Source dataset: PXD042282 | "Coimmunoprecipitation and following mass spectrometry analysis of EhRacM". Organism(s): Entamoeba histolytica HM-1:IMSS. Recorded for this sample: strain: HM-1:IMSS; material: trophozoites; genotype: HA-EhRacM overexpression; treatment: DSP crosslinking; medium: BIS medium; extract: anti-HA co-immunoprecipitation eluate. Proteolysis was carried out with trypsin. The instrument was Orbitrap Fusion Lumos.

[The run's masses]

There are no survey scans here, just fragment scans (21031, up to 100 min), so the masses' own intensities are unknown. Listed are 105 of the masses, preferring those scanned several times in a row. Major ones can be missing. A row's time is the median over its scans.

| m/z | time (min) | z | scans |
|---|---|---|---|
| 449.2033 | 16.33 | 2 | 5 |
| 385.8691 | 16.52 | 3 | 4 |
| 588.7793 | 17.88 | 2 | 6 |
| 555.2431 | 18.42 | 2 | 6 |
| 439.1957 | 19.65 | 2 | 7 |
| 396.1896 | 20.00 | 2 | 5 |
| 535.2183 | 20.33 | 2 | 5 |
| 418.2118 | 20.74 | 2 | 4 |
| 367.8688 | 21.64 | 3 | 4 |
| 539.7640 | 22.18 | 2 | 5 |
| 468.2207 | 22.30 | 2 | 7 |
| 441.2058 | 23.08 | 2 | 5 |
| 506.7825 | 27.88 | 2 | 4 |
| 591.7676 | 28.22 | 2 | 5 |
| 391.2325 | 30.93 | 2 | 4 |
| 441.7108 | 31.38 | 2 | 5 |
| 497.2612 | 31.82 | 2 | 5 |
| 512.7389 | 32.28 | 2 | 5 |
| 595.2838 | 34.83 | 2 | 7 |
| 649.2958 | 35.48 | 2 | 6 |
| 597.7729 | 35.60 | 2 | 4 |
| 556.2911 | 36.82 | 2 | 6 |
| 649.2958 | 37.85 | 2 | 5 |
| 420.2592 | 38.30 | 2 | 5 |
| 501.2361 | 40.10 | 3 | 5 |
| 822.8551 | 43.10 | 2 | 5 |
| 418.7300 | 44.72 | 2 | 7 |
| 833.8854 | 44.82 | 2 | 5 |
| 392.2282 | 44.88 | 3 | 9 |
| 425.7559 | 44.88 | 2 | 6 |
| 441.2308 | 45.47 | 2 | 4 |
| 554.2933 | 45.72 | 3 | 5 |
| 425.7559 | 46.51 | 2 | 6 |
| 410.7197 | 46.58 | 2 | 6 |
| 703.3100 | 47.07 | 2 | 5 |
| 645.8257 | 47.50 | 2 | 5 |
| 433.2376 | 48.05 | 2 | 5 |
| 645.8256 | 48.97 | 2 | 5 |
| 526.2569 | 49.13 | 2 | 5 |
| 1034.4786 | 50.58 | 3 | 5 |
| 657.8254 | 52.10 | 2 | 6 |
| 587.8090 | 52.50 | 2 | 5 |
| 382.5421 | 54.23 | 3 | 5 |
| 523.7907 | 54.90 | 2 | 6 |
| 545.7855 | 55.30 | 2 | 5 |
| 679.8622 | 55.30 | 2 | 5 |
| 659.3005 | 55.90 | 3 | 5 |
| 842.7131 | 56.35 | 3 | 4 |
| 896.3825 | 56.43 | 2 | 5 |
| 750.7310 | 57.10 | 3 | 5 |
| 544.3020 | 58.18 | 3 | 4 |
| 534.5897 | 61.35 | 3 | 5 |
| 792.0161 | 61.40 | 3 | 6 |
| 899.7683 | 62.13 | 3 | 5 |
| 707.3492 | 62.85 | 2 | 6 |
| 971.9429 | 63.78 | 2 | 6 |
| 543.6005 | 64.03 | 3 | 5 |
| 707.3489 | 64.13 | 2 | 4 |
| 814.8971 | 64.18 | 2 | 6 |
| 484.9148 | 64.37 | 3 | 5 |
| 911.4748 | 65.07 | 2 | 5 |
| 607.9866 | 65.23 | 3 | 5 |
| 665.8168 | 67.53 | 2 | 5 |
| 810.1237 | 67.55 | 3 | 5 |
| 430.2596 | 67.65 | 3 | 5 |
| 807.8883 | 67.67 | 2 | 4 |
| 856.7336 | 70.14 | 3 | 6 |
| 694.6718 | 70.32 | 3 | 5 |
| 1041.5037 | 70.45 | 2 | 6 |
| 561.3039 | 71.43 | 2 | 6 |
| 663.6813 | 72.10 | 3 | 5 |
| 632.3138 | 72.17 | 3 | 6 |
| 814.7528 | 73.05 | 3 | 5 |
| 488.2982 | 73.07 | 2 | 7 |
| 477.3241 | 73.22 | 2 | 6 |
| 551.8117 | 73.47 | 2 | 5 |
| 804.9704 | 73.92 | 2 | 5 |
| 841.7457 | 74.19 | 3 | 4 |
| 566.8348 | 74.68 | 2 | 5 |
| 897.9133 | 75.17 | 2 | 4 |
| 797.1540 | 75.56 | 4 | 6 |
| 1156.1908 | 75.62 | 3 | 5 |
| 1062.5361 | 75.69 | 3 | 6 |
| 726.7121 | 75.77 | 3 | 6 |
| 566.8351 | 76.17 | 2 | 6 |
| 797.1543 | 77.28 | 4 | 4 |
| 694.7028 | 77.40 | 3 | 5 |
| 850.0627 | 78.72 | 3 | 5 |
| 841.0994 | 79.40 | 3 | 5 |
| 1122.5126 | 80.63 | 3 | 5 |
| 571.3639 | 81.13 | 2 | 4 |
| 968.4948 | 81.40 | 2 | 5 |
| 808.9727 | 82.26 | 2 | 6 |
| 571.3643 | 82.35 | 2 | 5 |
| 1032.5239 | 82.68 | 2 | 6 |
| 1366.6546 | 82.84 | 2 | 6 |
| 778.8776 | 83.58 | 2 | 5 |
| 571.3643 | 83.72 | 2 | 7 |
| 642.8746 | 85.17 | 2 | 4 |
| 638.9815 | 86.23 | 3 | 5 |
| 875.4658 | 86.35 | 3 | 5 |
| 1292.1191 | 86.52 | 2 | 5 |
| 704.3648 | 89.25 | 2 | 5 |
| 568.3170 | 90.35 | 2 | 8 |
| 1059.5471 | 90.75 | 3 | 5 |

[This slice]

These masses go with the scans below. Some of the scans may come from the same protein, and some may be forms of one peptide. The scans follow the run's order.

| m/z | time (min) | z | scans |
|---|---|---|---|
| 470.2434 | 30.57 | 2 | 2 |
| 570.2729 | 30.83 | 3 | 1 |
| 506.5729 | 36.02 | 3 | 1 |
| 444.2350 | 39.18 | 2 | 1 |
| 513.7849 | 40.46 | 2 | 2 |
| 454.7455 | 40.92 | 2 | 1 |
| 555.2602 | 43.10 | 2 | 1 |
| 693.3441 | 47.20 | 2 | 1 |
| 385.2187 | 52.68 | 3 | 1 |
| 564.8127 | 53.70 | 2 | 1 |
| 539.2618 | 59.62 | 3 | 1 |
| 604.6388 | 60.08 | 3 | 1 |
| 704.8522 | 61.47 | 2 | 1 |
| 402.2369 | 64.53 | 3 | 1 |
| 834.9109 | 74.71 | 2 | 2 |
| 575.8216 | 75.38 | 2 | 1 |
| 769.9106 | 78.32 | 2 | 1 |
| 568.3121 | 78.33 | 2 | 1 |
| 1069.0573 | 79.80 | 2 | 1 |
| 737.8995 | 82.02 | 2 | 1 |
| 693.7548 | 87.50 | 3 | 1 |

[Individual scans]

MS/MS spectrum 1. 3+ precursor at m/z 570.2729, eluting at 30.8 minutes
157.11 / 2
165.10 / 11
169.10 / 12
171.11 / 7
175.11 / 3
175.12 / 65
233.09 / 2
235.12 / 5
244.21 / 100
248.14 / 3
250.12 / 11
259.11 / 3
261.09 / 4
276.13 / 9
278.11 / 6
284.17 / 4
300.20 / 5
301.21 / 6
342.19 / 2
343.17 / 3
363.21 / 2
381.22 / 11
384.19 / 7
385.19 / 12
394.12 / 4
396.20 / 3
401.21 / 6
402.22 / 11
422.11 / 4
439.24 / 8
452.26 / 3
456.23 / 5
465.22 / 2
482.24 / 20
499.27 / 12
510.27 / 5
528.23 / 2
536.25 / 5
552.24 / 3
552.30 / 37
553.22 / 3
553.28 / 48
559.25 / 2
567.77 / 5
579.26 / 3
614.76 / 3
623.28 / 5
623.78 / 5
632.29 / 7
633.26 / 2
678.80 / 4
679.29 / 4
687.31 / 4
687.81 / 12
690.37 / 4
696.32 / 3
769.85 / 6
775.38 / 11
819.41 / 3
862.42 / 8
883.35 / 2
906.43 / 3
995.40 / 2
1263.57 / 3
Possible identities:
  GIFQENNSEHTAPHK 90%
Ions assigned: b2+ (171.11), y2+ (284.17), y3-H2O+ (363.21), y3+ (381.22), y4+ (452.26), y10-NH3++ (559.25), y10++ (567.77), y11-H2O++ (623.28), y11-NH3++ (623.78), y11++ (632.29), y12-H2O++ (687.31), y12-NH3++ (687.81), y6+ (690.37), y12++ (696.32), y13++ (769.85), y7+ (819.41), y8+ (906.43), y11+ (1263.57)

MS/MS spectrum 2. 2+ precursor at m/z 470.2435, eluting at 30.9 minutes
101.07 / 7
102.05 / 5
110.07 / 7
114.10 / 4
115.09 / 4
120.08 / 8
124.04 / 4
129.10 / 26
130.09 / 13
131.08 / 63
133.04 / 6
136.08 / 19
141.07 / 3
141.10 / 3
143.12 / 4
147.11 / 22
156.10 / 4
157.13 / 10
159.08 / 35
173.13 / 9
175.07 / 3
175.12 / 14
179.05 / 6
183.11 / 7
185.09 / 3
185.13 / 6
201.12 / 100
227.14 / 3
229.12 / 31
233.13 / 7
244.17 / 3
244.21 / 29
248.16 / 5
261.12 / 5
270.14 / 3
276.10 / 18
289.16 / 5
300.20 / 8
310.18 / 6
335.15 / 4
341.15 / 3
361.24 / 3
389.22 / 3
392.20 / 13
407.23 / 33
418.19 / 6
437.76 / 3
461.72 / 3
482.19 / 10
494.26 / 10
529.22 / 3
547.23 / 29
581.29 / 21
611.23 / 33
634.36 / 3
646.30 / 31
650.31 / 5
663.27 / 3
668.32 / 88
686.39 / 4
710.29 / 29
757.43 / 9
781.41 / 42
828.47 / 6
Possible identities:
  SAISSSPYK 99%
Ions assigned: y1-H2O+ (129.10), y1-NH3+ (130.09), a2+ (131.08), Imm-Y (136.08), b2-H2O+ (141.07), y1+ (147.11), b2+ (159.08), a3+ (244.17), y2+ (310.18), y3-H2O+ (389.22), y3+ (407.23), precursor-NH3++ (461.72), y4+ (494.26), y5+ (581.29), y6-H2O+ (650.31), y6+ (668.32), y7+ (781.41)

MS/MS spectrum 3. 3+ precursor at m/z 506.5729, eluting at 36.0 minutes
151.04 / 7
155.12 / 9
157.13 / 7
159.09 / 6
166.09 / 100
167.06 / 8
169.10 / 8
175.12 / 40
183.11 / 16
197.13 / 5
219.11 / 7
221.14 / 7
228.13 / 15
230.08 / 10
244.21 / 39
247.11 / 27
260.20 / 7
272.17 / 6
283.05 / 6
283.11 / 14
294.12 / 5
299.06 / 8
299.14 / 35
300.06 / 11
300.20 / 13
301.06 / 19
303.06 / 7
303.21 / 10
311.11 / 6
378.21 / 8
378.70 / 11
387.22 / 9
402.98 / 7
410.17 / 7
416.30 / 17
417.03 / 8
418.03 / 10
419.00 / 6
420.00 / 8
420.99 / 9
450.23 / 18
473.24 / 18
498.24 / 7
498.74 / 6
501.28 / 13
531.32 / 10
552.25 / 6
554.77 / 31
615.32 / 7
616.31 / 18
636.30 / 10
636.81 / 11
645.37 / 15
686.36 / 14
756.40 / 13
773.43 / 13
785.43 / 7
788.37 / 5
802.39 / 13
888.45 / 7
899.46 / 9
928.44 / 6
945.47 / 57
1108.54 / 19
Possible identities:
  VM[+15.9949]YYGDQNDLKR 99%
Ions assigned: y1+ (175.12), b2-CH4SO+ (183.11), a2+ (219.11), b2+ (247.11), y2+ (303.21), y6-H2O++ (378.21), y6-NH3++ (378.70), y6++ (387.22), b3+ (410.17), y3+ (416.30), y8++ (473.24), y4+ (531.32), y9++ (554.77), y10++ (636.30), y10++ 13C (636.81), y5+ (645.37), y6-NH3+ (756.40), y6+ (773.43), y7+ (888.45), y8-NH3+ (928.44), y8+ (945.47), y9+ (1108.54)
Likely co-fragmented peptide: INVANPATGR [z=2] - b2+ (228.13), y5+ (501.28), y6+ (615.32), y7+ (686.36), y8+ (785.43)

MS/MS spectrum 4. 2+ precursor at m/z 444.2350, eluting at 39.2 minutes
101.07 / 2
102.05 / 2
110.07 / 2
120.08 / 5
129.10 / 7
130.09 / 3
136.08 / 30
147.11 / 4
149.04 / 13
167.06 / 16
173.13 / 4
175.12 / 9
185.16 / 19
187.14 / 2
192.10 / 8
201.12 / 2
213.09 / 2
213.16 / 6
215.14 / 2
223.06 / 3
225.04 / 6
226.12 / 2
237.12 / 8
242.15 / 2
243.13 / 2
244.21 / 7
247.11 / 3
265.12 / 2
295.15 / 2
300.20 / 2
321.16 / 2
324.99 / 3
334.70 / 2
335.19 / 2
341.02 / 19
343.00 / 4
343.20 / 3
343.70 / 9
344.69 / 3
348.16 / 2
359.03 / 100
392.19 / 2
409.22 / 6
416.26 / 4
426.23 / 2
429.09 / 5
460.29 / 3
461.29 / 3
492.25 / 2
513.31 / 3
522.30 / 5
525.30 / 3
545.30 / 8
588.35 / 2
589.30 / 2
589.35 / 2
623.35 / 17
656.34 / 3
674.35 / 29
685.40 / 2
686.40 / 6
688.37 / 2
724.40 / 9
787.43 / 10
Possible identities:
  YTTLAYR 99%
Ions assigned: Imm-Y (136.08), y1+ (175.12), a2+ (237.12), b2-H2O+ (247.11), b2+ (265.12), y2-NH3+ (321.16), b3-H2O+ (348.16), y3-NH3+ (392.19), y3+ (409.22), y4+ (522.30), y5+ (623.35), y6+ (724.40)
Likely co-fragmented peptide: LSPQTALR [z=2] - b2+ (201.12), b4+ (426.23), y4+ (460.29), y5+ (588.35), y6+ (685.40)

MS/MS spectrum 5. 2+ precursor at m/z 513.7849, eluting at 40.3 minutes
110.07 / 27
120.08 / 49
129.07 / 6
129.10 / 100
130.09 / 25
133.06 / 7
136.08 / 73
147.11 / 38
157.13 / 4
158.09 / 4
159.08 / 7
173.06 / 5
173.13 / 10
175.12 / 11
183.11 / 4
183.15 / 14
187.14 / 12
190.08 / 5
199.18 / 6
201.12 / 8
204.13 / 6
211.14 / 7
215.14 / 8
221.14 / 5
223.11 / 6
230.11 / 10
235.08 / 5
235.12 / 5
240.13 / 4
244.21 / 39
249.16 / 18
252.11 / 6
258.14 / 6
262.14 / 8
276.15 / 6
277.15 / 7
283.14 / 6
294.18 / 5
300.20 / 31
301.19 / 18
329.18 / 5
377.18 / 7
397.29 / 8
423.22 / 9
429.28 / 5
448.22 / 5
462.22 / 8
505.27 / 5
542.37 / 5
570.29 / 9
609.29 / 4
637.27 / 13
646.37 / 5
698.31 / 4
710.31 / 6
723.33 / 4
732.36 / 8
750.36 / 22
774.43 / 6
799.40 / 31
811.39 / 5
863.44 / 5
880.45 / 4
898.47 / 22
Possible identities:
  KVTQFFEK 99%
Ions assigned: Imm-F (120.08), y1-H2O+ (129.10), y1-NH3+ (130.09), y1+ (147.11), b2-NH3+ (211.14), y2-H2O+ (258.14), y2+ (276.15), int VTQ (329.18), int TQF (377.18), y3+ (423.22), precursor-NH3++ (505.27), y4+ (570.29), y6+ (799.40), b7-NH3+ (863.44), b7+ (880.45), y7+ (898.47)

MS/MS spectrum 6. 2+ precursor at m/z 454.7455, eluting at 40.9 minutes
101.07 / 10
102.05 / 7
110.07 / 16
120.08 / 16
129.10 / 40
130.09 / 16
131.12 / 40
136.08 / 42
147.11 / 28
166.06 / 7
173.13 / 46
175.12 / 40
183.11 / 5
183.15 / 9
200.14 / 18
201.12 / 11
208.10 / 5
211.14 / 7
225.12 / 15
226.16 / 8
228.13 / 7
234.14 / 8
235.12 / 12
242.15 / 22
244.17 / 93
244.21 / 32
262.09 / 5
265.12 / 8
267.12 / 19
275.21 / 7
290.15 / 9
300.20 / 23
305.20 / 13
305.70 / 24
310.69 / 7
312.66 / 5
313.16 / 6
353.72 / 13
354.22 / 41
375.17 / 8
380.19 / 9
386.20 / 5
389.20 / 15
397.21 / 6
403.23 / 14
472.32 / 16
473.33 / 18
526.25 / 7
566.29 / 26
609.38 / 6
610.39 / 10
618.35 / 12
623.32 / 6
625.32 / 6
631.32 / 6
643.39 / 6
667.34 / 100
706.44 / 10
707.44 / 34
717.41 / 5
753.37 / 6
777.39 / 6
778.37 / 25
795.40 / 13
Possible identities:
  LQTYLDR 99%
Ions assigned: Imm-Q (101.07), Imm-Y (136.08), y1+ (175.12), b2-NH3+ (225.12), b2+ (242.15), y2+ (290.15), y3-NH3+ (386.20), y6-H2O++ (389.20), y3+ (403.23), y4+ (566.29), y5+ (667.34), y6-H2O+ (777.39), y6-NH3+ (778.37), y6+ (795.40)

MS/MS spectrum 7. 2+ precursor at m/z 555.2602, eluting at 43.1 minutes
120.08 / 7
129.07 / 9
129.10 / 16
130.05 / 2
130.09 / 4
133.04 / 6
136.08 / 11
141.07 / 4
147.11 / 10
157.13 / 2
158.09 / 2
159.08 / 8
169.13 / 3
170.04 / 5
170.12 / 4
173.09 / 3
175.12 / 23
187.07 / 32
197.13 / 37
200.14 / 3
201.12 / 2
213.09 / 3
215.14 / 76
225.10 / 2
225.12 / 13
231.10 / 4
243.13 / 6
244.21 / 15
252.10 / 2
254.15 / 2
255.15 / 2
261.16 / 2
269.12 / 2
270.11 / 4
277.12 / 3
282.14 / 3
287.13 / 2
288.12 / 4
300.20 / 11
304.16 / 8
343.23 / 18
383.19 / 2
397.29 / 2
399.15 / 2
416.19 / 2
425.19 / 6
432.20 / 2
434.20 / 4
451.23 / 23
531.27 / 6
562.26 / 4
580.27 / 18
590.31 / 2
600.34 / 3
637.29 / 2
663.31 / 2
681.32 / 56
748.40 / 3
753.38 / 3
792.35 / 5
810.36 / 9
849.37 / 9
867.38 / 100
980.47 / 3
Possible identities:
  EIGETEFER 99%
Ions assigned: Imm-F (120.08), y1-NH3+ (158.09), int GE-CO (159.08), y1+ (175.12), int GE (187.07), int ET-H2O (213.09), a2+ (215.14), b2-H2O+ (225.12), int ET (231.10), b2+ (243.13), int GET-H2O (270.11), int EF (277.12), b3-H2O+ (282.14), y2-NH3+ (287.13), int GET (288.12), y2+ (304.16), y7-H2O++ (425.19), y3+ (451.23), y4-H2O+ (562.26), y4+ (580.27), y5-H2O+ (663.31), y5+ (681.32), y6-H2O+ (792.35), y6+ (810.36), y7-H2O+ (849.37), y7+ (867.38), y8+ (980.47)

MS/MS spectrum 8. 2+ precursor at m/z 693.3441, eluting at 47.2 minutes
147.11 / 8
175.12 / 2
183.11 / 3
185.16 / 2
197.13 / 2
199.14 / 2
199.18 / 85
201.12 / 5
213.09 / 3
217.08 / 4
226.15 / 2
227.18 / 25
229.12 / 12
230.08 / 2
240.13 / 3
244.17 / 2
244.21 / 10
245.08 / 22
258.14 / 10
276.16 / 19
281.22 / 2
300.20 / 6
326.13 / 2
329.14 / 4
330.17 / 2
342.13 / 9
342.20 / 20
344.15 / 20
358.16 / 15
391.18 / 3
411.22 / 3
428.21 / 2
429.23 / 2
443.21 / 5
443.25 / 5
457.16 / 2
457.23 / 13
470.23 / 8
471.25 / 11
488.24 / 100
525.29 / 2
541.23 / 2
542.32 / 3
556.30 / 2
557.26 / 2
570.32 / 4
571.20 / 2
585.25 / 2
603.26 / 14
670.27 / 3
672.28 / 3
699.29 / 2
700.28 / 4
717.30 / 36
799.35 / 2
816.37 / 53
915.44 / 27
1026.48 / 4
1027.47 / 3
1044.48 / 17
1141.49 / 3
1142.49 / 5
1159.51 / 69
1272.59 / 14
Possible identities:
  ILDEVVNDPDEK 99%
Ions assigned: y1+ (147.11), int VV (199.14), a2+ (199.18), int LD-CO (201.12), int DP (213.09), int DE-CO (217.08), b2+ (227.18), int LD (229.12), int ND (230.08), int DE (245.08), y2-H2O+ (258.14), y2+ (276.16), int DEV-H2O (326.13), int VND (329.14), int PDE (342.13), b3+ (342.20), int DEV (344.15), int LDE (358.16), y3+ (391.18), int VVND (428.21), int DEVV (443.21), a4+ (443.25), int DPDE (457.16), int LDEV (457.23), y4-H2O+ (470.23), b4+ (471.25), y4+ (488.24), a5+ (542.32), b5+ (570.32), y5-H2O+ (585.25), y5+ (603.26), y6-H2O+ (699.29), y6-NH3+ (700.28), y6+ (717.30), y7-NH3+ (799.35), y7+ (816.37), y8+ (915.44), y9-H2O+ (1026.48), y9+ (1044.48), y10-H2O+ (1141.49), y10-NH3+ (1142.49), y10+ (1159.51), y11+ (1272.59)

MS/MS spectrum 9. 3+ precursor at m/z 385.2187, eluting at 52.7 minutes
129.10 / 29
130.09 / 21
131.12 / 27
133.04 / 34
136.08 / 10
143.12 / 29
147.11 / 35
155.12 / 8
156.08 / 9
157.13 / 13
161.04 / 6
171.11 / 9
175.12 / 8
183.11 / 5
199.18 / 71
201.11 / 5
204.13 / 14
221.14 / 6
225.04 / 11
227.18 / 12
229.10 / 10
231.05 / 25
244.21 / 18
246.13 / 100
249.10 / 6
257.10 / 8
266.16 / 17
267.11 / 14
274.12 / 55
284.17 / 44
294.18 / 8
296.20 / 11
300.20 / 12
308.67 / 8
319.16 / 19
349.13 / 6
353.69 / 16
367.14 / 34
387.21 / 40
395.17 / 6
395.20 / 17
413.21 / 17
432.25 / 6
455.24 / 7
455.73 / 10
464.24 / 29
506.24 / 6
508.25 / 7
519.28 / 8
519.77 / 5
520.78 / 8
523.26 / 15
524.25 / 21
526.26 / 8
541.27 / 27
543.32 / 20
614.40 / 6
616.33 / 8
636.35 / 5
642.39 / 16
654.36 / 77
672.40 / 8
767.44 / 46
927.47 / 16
Possible identities:
  LLC[+57.0215]LLQEHK 99%
Ions assigned: y1-H2O+ (129.10), y1-NH3+ (130.09), Imm-C(cam) (133.04), y1+ (147.11), a2+ (199.18), b2+ (227.18), int LC[+57.0215]-CO (246.13), int EH-H2O (249.10), y2-H2O+ (266.16), int EH (267.11), int LC[+57.0215] (274.12), y2+ (284.17), b3+ (387.21), int QEH (395.17), y3-H2O+ (395.20), y3+ (413.21), y7-H2O++ (455.24), y7-NH3++ (455.73), y7++ (464.24), int LQEH (508.25), y8++ (520.78), y4-H2O+ (523.26), y4-NH3+ (524.25), y4+ (541.27), y5-H2O+ (636.35), y5+ (654.36), y6+ (767.44), y7+ (927.47)

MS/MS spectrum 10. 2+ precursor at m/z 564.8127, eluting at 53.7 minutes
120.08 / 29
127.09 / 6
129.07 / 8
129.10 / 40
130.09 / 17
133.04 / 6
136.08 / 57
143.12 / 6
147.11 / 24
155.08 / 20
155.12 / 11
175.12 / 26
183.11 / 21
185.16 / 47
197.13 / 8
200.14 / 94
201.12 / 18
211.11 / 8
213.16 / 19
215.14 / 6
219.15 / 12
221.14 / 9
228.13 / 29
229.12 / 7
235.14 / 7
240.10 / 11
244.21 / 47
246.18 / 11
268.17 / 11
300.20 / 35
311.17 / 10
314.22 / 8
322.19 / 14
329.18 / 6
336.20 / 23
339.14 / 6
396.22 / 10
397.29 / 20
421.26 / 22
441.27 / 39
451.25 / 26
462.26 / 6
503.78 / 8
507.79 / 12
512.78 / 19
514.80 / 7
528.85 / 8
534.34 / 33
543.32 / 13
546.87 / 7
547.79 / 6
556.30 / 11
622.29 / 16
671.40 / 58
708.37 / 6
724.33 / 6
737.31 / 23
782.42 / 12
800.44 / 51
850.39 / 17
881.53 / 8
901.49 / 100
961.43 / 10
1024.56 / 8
Possible identities:
  NLTEHLVFR 99%
Ions assigned: Imm-F (120.08), y1+ (175.12), int LV-CO (185.16), int LT-H2O (197.13), a2+ (200.14), b2-NH3+ (211.11), int LV (213.16), int LT (215.14), b2+ (228.13), b3-H2O+ (311.17), y2+ (322.19), b3+ (329.18), y5++ (336.20), y3+ (421.26), y7++ (451.25), y8++ (507.79), y4+ (534.34), precursor-NH3++ (556.30), y5+ (671.40), b6+ (708.37), y6+ (800.44), y7+ (901.49)

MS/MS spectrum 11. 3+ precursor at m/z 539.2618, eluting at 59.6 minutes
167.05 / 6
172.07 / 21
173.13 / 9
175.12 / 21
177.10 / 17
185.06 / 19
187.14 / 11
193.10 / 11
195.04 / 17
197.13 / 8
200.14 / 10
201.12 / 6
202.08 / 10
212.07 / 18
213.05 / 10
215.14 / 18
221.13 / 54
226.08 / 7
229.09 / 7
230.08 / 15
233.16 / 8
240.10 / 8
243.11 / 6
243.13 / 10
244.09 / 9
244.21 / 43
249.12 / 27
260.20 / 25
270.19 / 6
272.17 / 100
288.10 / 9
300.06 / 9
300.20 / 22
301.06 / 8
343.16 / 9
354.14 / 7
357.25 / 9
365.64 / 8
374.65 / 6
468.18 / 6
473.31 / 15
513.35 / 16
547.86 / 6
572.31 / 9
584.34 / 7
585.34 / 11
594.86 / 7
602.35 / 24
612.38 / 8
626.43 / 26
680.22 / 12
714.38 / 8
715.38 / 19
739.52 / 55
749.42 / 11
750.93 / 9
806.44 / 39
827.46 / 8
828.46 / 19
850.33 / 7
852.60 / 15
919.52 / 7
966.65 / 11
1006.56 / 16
Possible identities:
  DNNEHSIGFENVLK 99%
Ions assigned: a2+ (202.08), b2-H2O+ (212.07), b2-NH3+ (213.05), b2+ (230.08), y2+ (260.20), int ENV (343.16), int EHS (354.14), int NEHS (468.18), y4+ (473.31), y10++ (572.31), y5-H2O+ (584.34), y5+ (602.35), b6-NH3+ (680.22), y6+ (749.42), y7+ (806.44), b8-NH3+ (850.33), y8+ (919.52), y9+ (1006.56)
Likely co-fragmented peptide: NGGYEQNILLRPLK [z=3] - b2+ (172.07), b3+ (229.09), y3+ (357.25), y4+ (513.35), y5+ (626.43), y6+ (739.52), y7+ (852.60), y8+ (966.65)

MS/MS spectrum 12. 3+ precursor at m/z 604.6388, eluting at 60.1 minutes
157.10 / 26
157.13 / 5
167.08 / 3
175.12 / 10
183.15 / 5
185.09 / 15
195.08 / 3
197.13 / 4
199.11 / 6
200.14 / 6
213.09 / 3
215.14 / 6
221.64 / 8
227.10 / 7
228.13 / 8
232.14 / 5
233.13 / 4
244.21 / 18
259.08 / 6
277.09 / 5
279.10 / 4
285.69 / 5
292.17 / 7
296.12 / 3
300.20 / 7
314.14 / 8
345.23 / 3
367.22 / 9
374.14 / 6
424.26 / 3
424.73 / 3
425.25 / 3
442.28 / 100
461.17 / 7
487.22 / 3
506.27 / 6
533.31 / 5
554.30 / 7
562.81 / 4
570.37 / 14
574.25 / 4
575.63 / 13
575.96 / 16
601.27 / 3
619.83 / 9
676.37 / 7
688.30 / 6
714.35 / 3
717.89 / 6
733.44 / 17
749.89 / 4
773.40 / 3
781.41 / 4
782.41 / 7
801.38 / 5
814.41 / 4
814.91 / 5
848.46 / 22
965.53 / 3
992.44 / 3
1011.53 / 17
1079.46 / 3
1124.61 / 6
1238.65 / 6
Possible identities:
  SPEM[+15.9949]INLYDYKPIGR 99%
Ions assigned: a2+ (157.10), b2-H2O+ (167.08), y1+ (175.12), b2+ (185.09), int PE-CO (199.11), int IN-CO (200.14), y4++ (221.64), int PE (227.10), int IN (228.13), y2+ (232.14), int EM[+15.9949]-H2O (259.08), int EM[+15.9949] (277.09), int YD (279.10), y5++ (285.69), int YK (292.17), b3-H2O+ (296.12), b3+ (314.14), y3+ (345.23), y6++ (367.22), int PEM[+15.9949] (374.14), y4-H2O+ (424.26), y7++ (424.73), y4-NH3+ (425.25), y4+ (442.28), b4+ (461.17), int PEM[+15.9949]I (487.22), y8++ (506.27), y9-NH3++ (554.30), y9++ (562.81), y5+ (570.37), b5+ (574.25), y14+++ (575.63), y14+++ 13C (575.96), int PEM[+15.9949]IN (601.27), y10++ (619.83), y11++ (676.37), b6+ (688.30), int PEM[+15.9949]INL (714.35), y12-CH4SO++ (717.89), y6+ (733.44), y12++ (749.89), y13-CH4SO++ (782.41), b7+ (801.38), y13++ (814.41), y13++ 13C (814.91), y7+ (848.46), y8+ (1011.53), b9+ (1079.46), y9+ (1124.61), y10+ (1238.65)

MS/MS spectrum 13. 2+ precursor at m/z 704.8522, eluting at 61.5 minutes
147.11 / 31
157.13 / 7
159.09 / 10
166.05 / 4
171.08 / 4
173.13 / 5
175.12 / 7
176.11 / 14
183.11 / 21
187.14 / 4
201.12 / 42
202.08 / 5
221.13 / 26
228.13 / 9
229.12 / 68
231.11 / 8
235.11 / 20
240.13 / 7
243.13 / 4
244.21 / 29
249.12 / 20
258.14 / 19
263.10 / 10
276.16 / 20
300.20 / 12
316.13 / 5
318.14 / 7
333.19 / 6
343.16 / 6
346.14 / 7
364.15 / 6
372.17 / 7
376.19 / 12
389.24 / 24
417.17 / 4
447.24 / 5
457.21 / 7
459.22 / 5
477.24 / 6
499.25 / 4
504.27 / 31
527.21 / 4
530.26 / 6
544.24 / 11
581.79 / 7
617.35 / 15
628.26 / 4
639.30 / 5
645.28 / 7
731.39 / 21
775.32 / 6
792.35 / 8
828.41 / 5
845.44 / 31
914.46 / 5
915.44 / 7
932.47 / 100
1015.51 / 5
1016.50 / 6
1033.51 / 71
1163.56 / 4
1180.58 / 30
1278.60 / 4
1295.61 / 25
Possible identities:
  LDFTSNNLDIEK 99%
Ions assigned: y1+ (147.11), a2+ (201.12), int SN (202.08), int FT-CO (221.13), int NL (228.13), b2+ (229.12), int FT-H2O (231.11), int DF-CO (235.11), int IE (243.13), int FT (249.12), y2-H2O+ (258.14), int DF (263.10), y2+ (276.16), int SNN (316.13), int NLD (343.16), int DFT-H2O (346.14), int DFT (364.15), b3+ (376.19), y3+ (389.24), int TSNN (417.17), int NNLD (457.21), b4-H2O+ (459.22), b4+ (477.24), y4+ (504.27), y10-H2O++ (581.79), y5+ (617.35), y11-H2O++ (639.30), y6+ (731.39), b7-NH3+ (775.32), b7+ (792.35), y7-NH3+ (828.41), y7+ (845.44), y8-H2O+ (914.46), y8-NH3+ (915.44), y8+ (932.47), y9-H2O+ (1015.51), y9-NH3+ (1016.50), y9+ (1033.51), y10-NH3+ (1163.56), y10+ (1180.58), y11+ (1295.61)

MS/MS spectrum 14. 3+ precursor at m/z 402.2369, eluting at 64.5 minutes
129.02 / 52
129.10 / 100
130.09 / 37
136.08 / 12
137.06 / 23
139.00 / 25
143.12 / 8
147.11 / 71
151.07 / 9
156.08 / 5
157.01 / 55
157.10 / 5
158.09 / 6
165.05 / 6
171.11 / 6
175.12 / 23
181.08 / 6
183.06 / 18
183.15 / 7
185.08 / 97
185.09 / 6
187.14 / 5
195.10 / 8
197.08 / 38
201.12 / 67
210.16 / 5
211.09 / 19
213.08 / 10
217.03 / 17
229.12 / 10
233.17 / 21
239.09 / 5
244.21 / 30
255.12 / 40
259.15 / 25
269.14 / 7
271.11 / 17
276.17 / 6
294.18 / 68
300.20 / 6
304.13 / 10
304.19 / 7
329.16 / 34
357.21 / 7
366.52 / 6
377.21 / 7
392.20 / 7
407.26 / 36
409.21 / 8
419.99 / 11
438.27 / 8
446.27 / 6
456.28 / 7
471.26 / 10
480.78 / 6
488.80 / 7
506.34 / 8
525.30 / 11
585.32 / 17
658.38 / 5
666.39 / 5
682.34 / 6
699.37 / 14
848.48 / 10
Possible identities:
  DLKVENVLFK 99%
Ions assigned: y1-H2O+ (129.10), y1-NH3+ (130.09), y1+ (147.11), a2+ (201.12), b2+ (229.12), y2-H2O+ (276.17), y2+ (294.18), b3+ (357.21), y3+ (407.26), b4-H2O+ (438.27), b4+ (456.28), int KVEN (471.26), y8++ (488.80), y4+ (506.34), b5+ (585.32), b6-NH3+ (682.34), b6+ (699.37), y7+ (848.48)

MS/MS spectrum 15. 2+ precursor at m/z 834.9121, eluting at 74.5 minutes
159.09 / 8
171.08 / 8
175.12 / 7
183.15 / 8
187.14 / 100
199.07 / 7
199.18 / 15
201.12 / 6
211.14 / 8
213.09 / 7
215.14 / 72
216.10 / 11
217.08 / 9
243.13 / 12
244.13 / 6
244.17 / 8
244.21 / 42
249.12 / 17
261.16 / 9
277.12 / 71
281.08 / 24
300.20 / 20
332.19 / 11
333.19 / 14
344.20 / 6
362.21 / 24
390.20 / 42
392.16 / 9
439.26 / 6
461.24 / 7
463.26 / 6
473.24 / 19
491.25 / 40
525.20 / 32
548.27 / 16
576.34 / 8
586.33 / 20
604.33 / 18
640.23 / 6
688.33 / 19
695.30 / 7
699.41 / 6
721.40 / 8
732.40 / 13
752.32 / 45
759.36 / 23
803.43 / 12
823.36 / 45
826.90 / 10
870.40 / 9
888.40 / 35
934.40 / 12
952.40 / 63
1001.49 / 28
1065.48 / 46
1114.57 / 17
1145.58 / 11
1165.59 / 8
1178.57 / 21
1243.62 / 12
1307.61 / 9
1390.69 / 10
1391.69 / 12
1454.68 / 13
Possible identities:
  TIFELIEAGM[+15.9949]SENAK 99%
Ions assigned: a2+ (187.14), int SE-H2O (199.07), y2-NH3+ (201.12), b2+ (215.14), int SE (217.08), int EL (243.13), int FE-CO (249.12), int IF (261.16), int FE (277.12), y3+ (332.19), b3-H2O+ (344.20), b3+ (362.21), int IFE (390.20), y4+ (461.24), a4+ (463.26), b4-H2O+ (473.24), b4+ (491.25), y5+ (548.27), a5+ (576.34), b5-H2O+ (586.33), b5+ (604.33), y7-CH4SO+ (688.33), y6+ (695.30), b6-H2O+ (699.41), y7+ (752.32), y8-CH4SO+ (759.36), y8+ (823.36), y9-CH4SO+ (888.40), y9-H2O+ (934.40), y9+ (952.40), y10-CH4SO+ (1001.49), y10+ (1065.48), y11-CH4SO+ (1114.57), y11+ (1178.57), y12-CH4SO+ (1243.62), y12+ (1307.61), y13-CH4SO+ (1390.69), y13-CH4SO+ 13C (1391.69), y13+ (1454.68)

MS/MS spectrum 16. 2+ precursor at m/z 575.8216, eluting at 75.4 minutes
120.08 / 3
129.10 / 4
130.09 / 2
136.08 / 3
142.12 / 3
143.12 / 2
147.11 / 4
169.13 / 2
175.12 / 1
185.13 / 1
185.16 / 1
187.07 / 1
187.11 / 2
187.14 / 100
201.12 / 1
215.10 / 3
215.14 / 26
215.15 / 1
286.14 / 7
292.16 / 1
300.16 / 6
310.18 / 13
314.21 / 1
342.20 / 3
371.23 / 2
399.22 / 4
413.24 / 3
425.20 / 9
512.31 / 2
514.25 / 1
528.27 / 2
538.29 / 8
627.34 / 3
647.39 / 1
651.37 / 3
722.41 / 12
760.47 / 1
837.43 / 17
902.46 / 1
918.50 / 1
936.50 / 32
Possible identities:
  TIVDALLDYK 99%
Ions assigned: y1-H2O+ (129.10), y1-NH3+ (130.09), Imm-Y (136.08), y1+ (147.11), int AL (185.13), int DA (187.07), int VD-CO (187.11), a2+ (187.14), int VD (215.10), b2+ (215.14), int VDA (286.14), y2-H2O+ (292.16), int DAL (300.16), y2+ (310.18), b3+ (314.21), int LLD (342.20), int IVDA (399.22), int DALL (413.24), y3+ (425.20), y4+ (538.29), y5+ (651.37), y6+ (722.41), y7+ (837.43), y8-H2O+ (918.50), y8+ (936.50)

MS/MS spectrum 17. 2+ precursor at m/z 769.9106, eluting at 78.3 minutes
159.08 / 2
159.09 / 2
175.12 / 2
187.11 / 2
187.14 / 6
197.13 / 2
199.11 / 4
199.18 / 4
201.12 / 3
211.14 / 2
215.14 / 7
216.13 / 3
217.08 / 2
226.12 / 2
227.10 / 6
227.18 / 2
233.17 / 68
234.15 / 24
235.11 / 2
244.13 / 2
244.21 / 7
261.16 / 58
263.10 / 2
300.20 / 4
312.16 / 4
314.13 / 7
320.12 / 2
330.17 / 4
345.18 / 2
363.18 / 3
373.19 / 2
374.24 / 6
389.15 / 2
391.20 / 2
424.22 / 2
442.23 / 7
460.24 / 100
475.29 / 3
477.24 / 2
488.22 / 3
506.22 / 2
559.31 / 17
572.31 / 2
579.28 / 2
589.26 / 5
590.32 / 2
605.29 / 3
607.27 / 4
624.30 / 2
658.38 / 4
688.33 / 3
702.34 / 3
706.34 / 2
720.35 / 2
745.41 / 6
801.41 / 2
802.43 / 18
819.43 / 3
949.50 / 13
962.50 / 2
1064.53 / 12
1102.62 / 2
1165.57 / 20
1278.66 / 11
Possible identities:
  FLLTDFGSVVPESK 99%
Ions assigned: int SV (187.11), int LT-CO (187.14), int VP (197.13), int PE-CO (199.11), int LL-CO (199.18), int LT (215.14), y2-H2O+ (216.13), int TD (217.08), int GSV-H2O (226.12), int PE (227.10), int LL (227.18), a2+ (233.17), y2+ (234.15), int DF-CO (235.11), int GSV (244.13), b2+ (261.16), int DF (263.10), int LTD-H2O (312.16), int PES (314.13), int DFG (320.12), int LTD (330.17), y3-H2O+ (345.18), y3+ (363.18), b3+ (374.24), int FGSV (391.20), y4-H2O+ (442.23), y4+ (460.24), b4+ (475.29), int LTDF (477.24), y5+ (559.31), b5-H2O+ (572.31), b5+ (590.32), y6+ (658.38), y7+ (745.41), y8+ (802.43), y9+ (949.50), b9-H2O+ (962.50), y10+ (1064.53), y11+ (1165.57), y12+ (1278.66)

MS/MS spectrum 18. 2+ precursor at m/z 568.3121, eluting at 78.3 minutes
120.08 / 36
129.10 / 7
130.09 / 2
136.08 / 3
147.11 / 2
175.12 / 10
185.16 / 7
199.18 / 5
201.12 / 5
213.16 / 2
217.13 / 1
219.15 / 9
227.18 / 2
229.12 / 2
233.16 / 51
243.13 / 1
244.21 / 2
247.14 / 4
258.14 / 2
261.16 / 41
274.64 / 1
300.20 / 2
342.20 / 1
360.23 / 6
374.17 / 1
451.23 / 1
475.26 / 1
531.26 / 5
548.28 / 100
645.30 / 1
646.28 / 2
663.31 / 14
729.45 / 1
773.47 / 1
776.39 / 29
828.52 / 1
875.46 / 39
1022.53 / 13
Possible identities:
  IFVIDPFER 99%
Ions assigned: Imm-F (120.08), y1+ (175.12), int VI-CO (185.16), int ID-CO (201.12), int VI (213.16), int FV-CO (219.15), int ID (229.12), a2+ (233.16), int FV (247.14), b2+ (261.16), y4++ (274.64), b3+ (360.23), int PFE (374.17), y3+ (451.23), int FVID (475.26), y4-NH3+ (531.26), y4+ (548.28), y5-H2O+ (645.30), y5-NH3+ (646.28), y5+ (663.31), y6+ (776.39), y7+ (875.46), y8+ (1022.53)

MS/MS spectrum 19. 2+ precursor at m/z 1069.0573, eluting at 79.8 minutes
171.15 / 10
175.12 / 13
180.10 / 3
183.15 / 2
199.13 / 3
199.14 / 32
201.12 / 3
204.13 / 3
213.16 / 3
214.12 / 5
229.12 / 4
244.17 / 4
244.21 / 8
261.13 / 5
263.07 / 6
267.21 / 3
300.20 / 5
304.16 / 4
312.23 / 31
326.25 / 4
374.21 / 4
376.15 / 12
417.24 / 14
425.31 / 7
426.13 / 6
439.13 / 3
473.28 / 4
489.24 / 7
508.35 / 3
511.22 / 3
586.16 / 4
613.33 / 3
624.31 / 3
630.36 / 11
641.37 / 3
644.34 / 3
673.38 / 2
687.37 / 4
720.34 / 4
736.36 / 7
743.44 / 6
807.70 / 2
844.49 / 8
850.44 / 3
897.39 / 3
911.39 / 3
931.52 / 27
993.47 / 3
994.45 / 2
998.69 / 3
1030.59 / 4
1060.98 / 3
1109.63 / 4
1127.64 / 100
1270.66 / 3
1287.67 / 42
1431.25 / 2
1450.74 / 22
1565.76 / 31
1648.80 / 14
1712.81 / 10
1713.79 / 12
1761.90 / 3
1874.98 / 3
Possible identities:
  VVLLM[+15.9949]DYC[+57.0215]PVSTINVLER 99%
Ions assigned: a2+ (171.15), y1+ (175.12), b2+ (199.14), int VL (213.16), int NV (214.12), int LM[+15.9949] (261.13), int M[+15.9949]D (263.07), y2+ (304.16), b3+ (312.23), int VLL (326.25), int LLM[+15.9949] (374.21), int LM[+15.9949]D (376.15), y3+ (417.24), b4+ (425.31), int M[+15.9949]DY (426.13), int DYC[+57.0215] (439.13), int VLLM[+15.9949] (473.28), int LLM[+15.9949]D (489.24), b5-CH4SO+ (508.35), int M[+15.9949]DYC[+57.0215] (586.16), y5-NH3+ (613.33), y5+ (630.36), y11++ (644.34), b6+ (687.37), y6+ (743.44), y7+ (844.49), b7+ (850.44), y8+ (931.52), y9+ (1030.59), y10-H2O+ (1109.63), y10+ (1127.64), y11+ (1287.67), y12+ (1450.74), y13+ (1565.76), y14-CH4SO+ (1648.80), y14+ (1712.81), y16-CH4SO+ (1874.98)

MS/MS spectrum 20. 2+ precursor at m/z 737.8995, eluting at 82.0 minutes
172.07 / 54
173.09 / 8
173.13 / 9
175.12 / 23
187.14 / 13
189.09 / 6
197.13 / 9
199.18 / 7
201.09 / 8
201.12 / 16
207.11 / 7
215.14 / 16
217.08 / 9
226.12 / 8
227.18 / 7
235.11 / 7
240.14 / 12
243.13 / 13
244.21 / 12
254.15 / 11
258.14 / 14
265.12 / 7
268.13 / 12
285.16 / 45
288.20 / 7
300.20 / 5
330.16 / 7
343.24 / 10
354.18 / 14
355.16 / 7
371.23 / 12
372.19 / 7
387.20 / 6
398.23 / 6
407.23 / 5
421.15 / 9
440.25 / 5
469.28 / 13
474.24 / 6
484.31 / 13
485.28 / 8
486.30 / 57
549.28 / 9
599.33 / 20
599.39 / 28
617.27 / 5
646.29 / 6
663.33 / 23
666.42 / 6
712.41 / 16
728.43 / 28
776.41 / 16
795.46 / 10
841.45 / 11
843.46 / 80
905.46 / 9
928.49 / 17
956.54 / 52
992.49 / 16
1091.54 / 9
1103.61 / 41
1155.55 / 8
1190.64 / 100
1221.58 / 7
Possible identities:
  NGLSFIDEIPTLR 99%
Ions assigned: b2+ (172.07), int LS-CO (173.13), y1+ (175.12), int LS (201.12), int SF-CO (207.11), int SF (235.11), int GLS-H2O (240.14), int EI (243.13), int GLS (258.14), b3-NH3+ (268.13), b3+ (285.16), y2+ (288.20), b4-H2O+ (354.18), b4-NH3+ (355.16), b4+ (372.19), y4-NH3+ (469.28), y4+ (486.30), y5+ (599.39), y6+ (728.43), y7+ (843.46), y8+ (956.54), y9+ (1103.61), y10+ (1190.64)
Likely co-fragmented peptide: ITGVLLESIEYSELNNM[+15.9949]LR [z=3] - b2+ (215.14), b4+ (371.23), b5+ (484.31), y4+ (549.28), y5+ (663.33), y6+ (776.41), y7+ (905.46), y8+ (992.49), y9+ (1155.55)

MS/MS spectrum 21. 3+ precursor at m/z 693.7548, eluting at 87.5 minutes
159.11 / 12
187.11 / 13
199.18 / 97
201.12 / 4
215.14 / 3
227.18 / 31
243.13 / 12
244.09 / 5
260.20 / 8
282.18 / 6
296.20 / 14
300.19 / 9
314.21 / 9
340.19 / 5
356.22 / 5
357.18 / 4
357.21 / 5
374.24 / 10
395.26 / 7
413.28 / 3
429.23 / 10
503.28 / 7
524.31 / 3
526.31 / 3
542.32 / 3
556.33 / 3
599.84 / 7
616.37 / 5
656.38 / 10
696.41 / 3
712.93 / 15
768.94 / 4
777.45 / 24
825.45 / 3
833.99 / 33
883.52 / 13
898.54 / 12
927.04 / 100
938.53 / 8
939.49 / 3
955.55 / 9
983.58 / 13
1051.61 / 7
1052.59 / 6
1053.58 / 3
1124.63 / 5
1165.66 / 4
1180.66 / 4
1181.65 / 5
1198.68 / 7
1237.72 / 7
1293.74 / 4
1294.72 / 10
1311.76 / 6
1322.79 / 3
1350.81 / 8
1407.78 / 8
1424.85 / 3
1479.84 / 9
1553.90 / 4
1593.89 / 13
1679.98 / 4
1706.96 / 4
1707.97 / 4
Possible identities:
  IISVLEILSRPEIIENIK 99%
Ions assigned: int SV-CO (159.11), int SV (187.11), a2+ (199.18), int IS (201.12), int LE-CO (215.14), b2+ (227.18), int LE (243.13), int EN (244.09), y2+ (260.20), int ISV-H2O (282.18), b3-H2O+ (296.20), int ISV (300.19), b3+ (314.21), int PEI (340.19), int LEI (356.22), int IEN (357.18), y3-NH3+ (357.21), y3+ (374.24), b4-H2O+ (395.26), b4+ (413.28), int SVLE (429.23), y4+ (503.28), y9++ (556.33), y10++ (599.84), y5+ (616.37), y11++ (656.38), y12++ (712.93), y13-NH3++ (768.94), y13++ (777.45), y14++ (833.99), y15++ (883.52), y16++ (927.04), y8+ (955.55), y17++ (983.58), y10-H2O+ (1180.66), y10-NH3+ (1181.65), y10+ (1198.68), y11+ (1311.76), b12+ (1350.81), y12+ (1424.85), y13+ (1553.90)

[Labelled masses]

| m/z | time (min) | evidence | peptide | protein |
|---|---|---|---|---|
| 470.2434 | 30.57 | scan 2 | SAISSSPYK | RING-type domain-containing protein (C4M9B1) |
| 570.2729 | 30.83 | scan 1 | GIFQENNSEHTAPHK | RING-type domain-containing protein (C4M9B1) |
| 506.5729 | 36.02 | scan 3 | VM[+15.9949]YYGDQNDLKR | non-specific serine/threonine protein kinase (C4LX12) |
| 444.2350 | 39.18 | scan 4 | YTTLAYR | non-specific serine/threonine protein kinase (C4LX12) |
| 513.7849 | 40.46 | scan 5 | KVTQFFEK | non-specific serine/threonine protein kinase (C4LX12) |
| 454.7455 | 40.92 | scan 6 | LQTYLDR | RING-type domain-containing protein (C4M9B1) |
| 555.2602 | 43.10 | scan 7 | EIGETEFER | RING-type domain-containing protein (C4M9B1) |
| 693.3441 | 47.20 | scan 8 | ILDEVVNDPDEK | RING-type domain-containing protein (C4M9B1) |
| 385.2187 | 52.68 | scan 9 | LLC[+57.0215]LLQEHK | RING-type domain-containing protein (C4M9B1) |
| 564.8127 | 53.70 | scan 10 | NLTEHLVFR | RING-type domain-containing protein (C4M9B1) |
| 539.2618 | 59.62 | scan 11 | DNNEHSIGFENVLK | RING-type domain-containing protein (C4M9B1) |
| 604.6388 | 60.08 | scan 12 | SPEM[+15.9949]INLYDYKPIGR | non-specific serine/threonine protein kinase (C4LX12) |
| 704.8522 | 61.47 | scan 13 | LDFTSNNLDIEK | RING-type domain-containing protein (C4M9B1) |
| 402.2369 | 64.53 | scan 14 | DLKVENVLFK | non-specific serine/threonine protein kinase (C4LX12) |
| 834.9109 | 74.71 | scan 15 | TIFELIEAGM[+15.9949]SENAK | RING-type domain-containing protein (C4M9B1) |
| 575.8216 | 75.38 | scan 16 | TIVDALLDYK | RING-type domain-containing protein (C4M9B1) |
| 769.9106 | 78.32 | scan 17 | FLLTDFGSVVPESK | non-specific serine/threonine protein kinase (C4LX12) |
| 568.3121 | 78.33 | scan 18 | IFVIDPFER | non-specific serine/threonine protein kinase (C4LX12) |
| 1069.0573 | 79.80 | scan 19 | VVLLM[+15.9949]DYC[+57.0215]PVSTINVLER | non-specific serine/threonine protein kinase (C4LX12) |
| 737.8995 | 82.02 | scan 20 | NGLSFIDEIPTLR | RING-type domain-containing protein (C4M9B1) |
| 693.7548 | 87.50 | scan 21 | IISVLEILSRPEIIENIK | RING-type domain-containing protein (C4M9B1) |

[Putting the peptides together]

- Scans 1, 2, 6, 7, 8, 9, 10, 11, 13, 15, 16, 20 and 21: 13 peptides of RING-type domain-containing protein (EHI_193090, C4M9B1). These scans cover residues 55-88, 106-114, 144-153, 263-283, 307-353, 364-376, 385-393 and 445-453 of its 563 residues.
- Scans 3, 4, 5, 12, 14, 17, 18 and 19: 8 peptides of non-specific serine/threonine protein kinase (EHI_127410, C4LX12). These scans cover residues 43-54, 87-104, 140-149, 153-166, 185-206 and 249-265 of its 519 residues.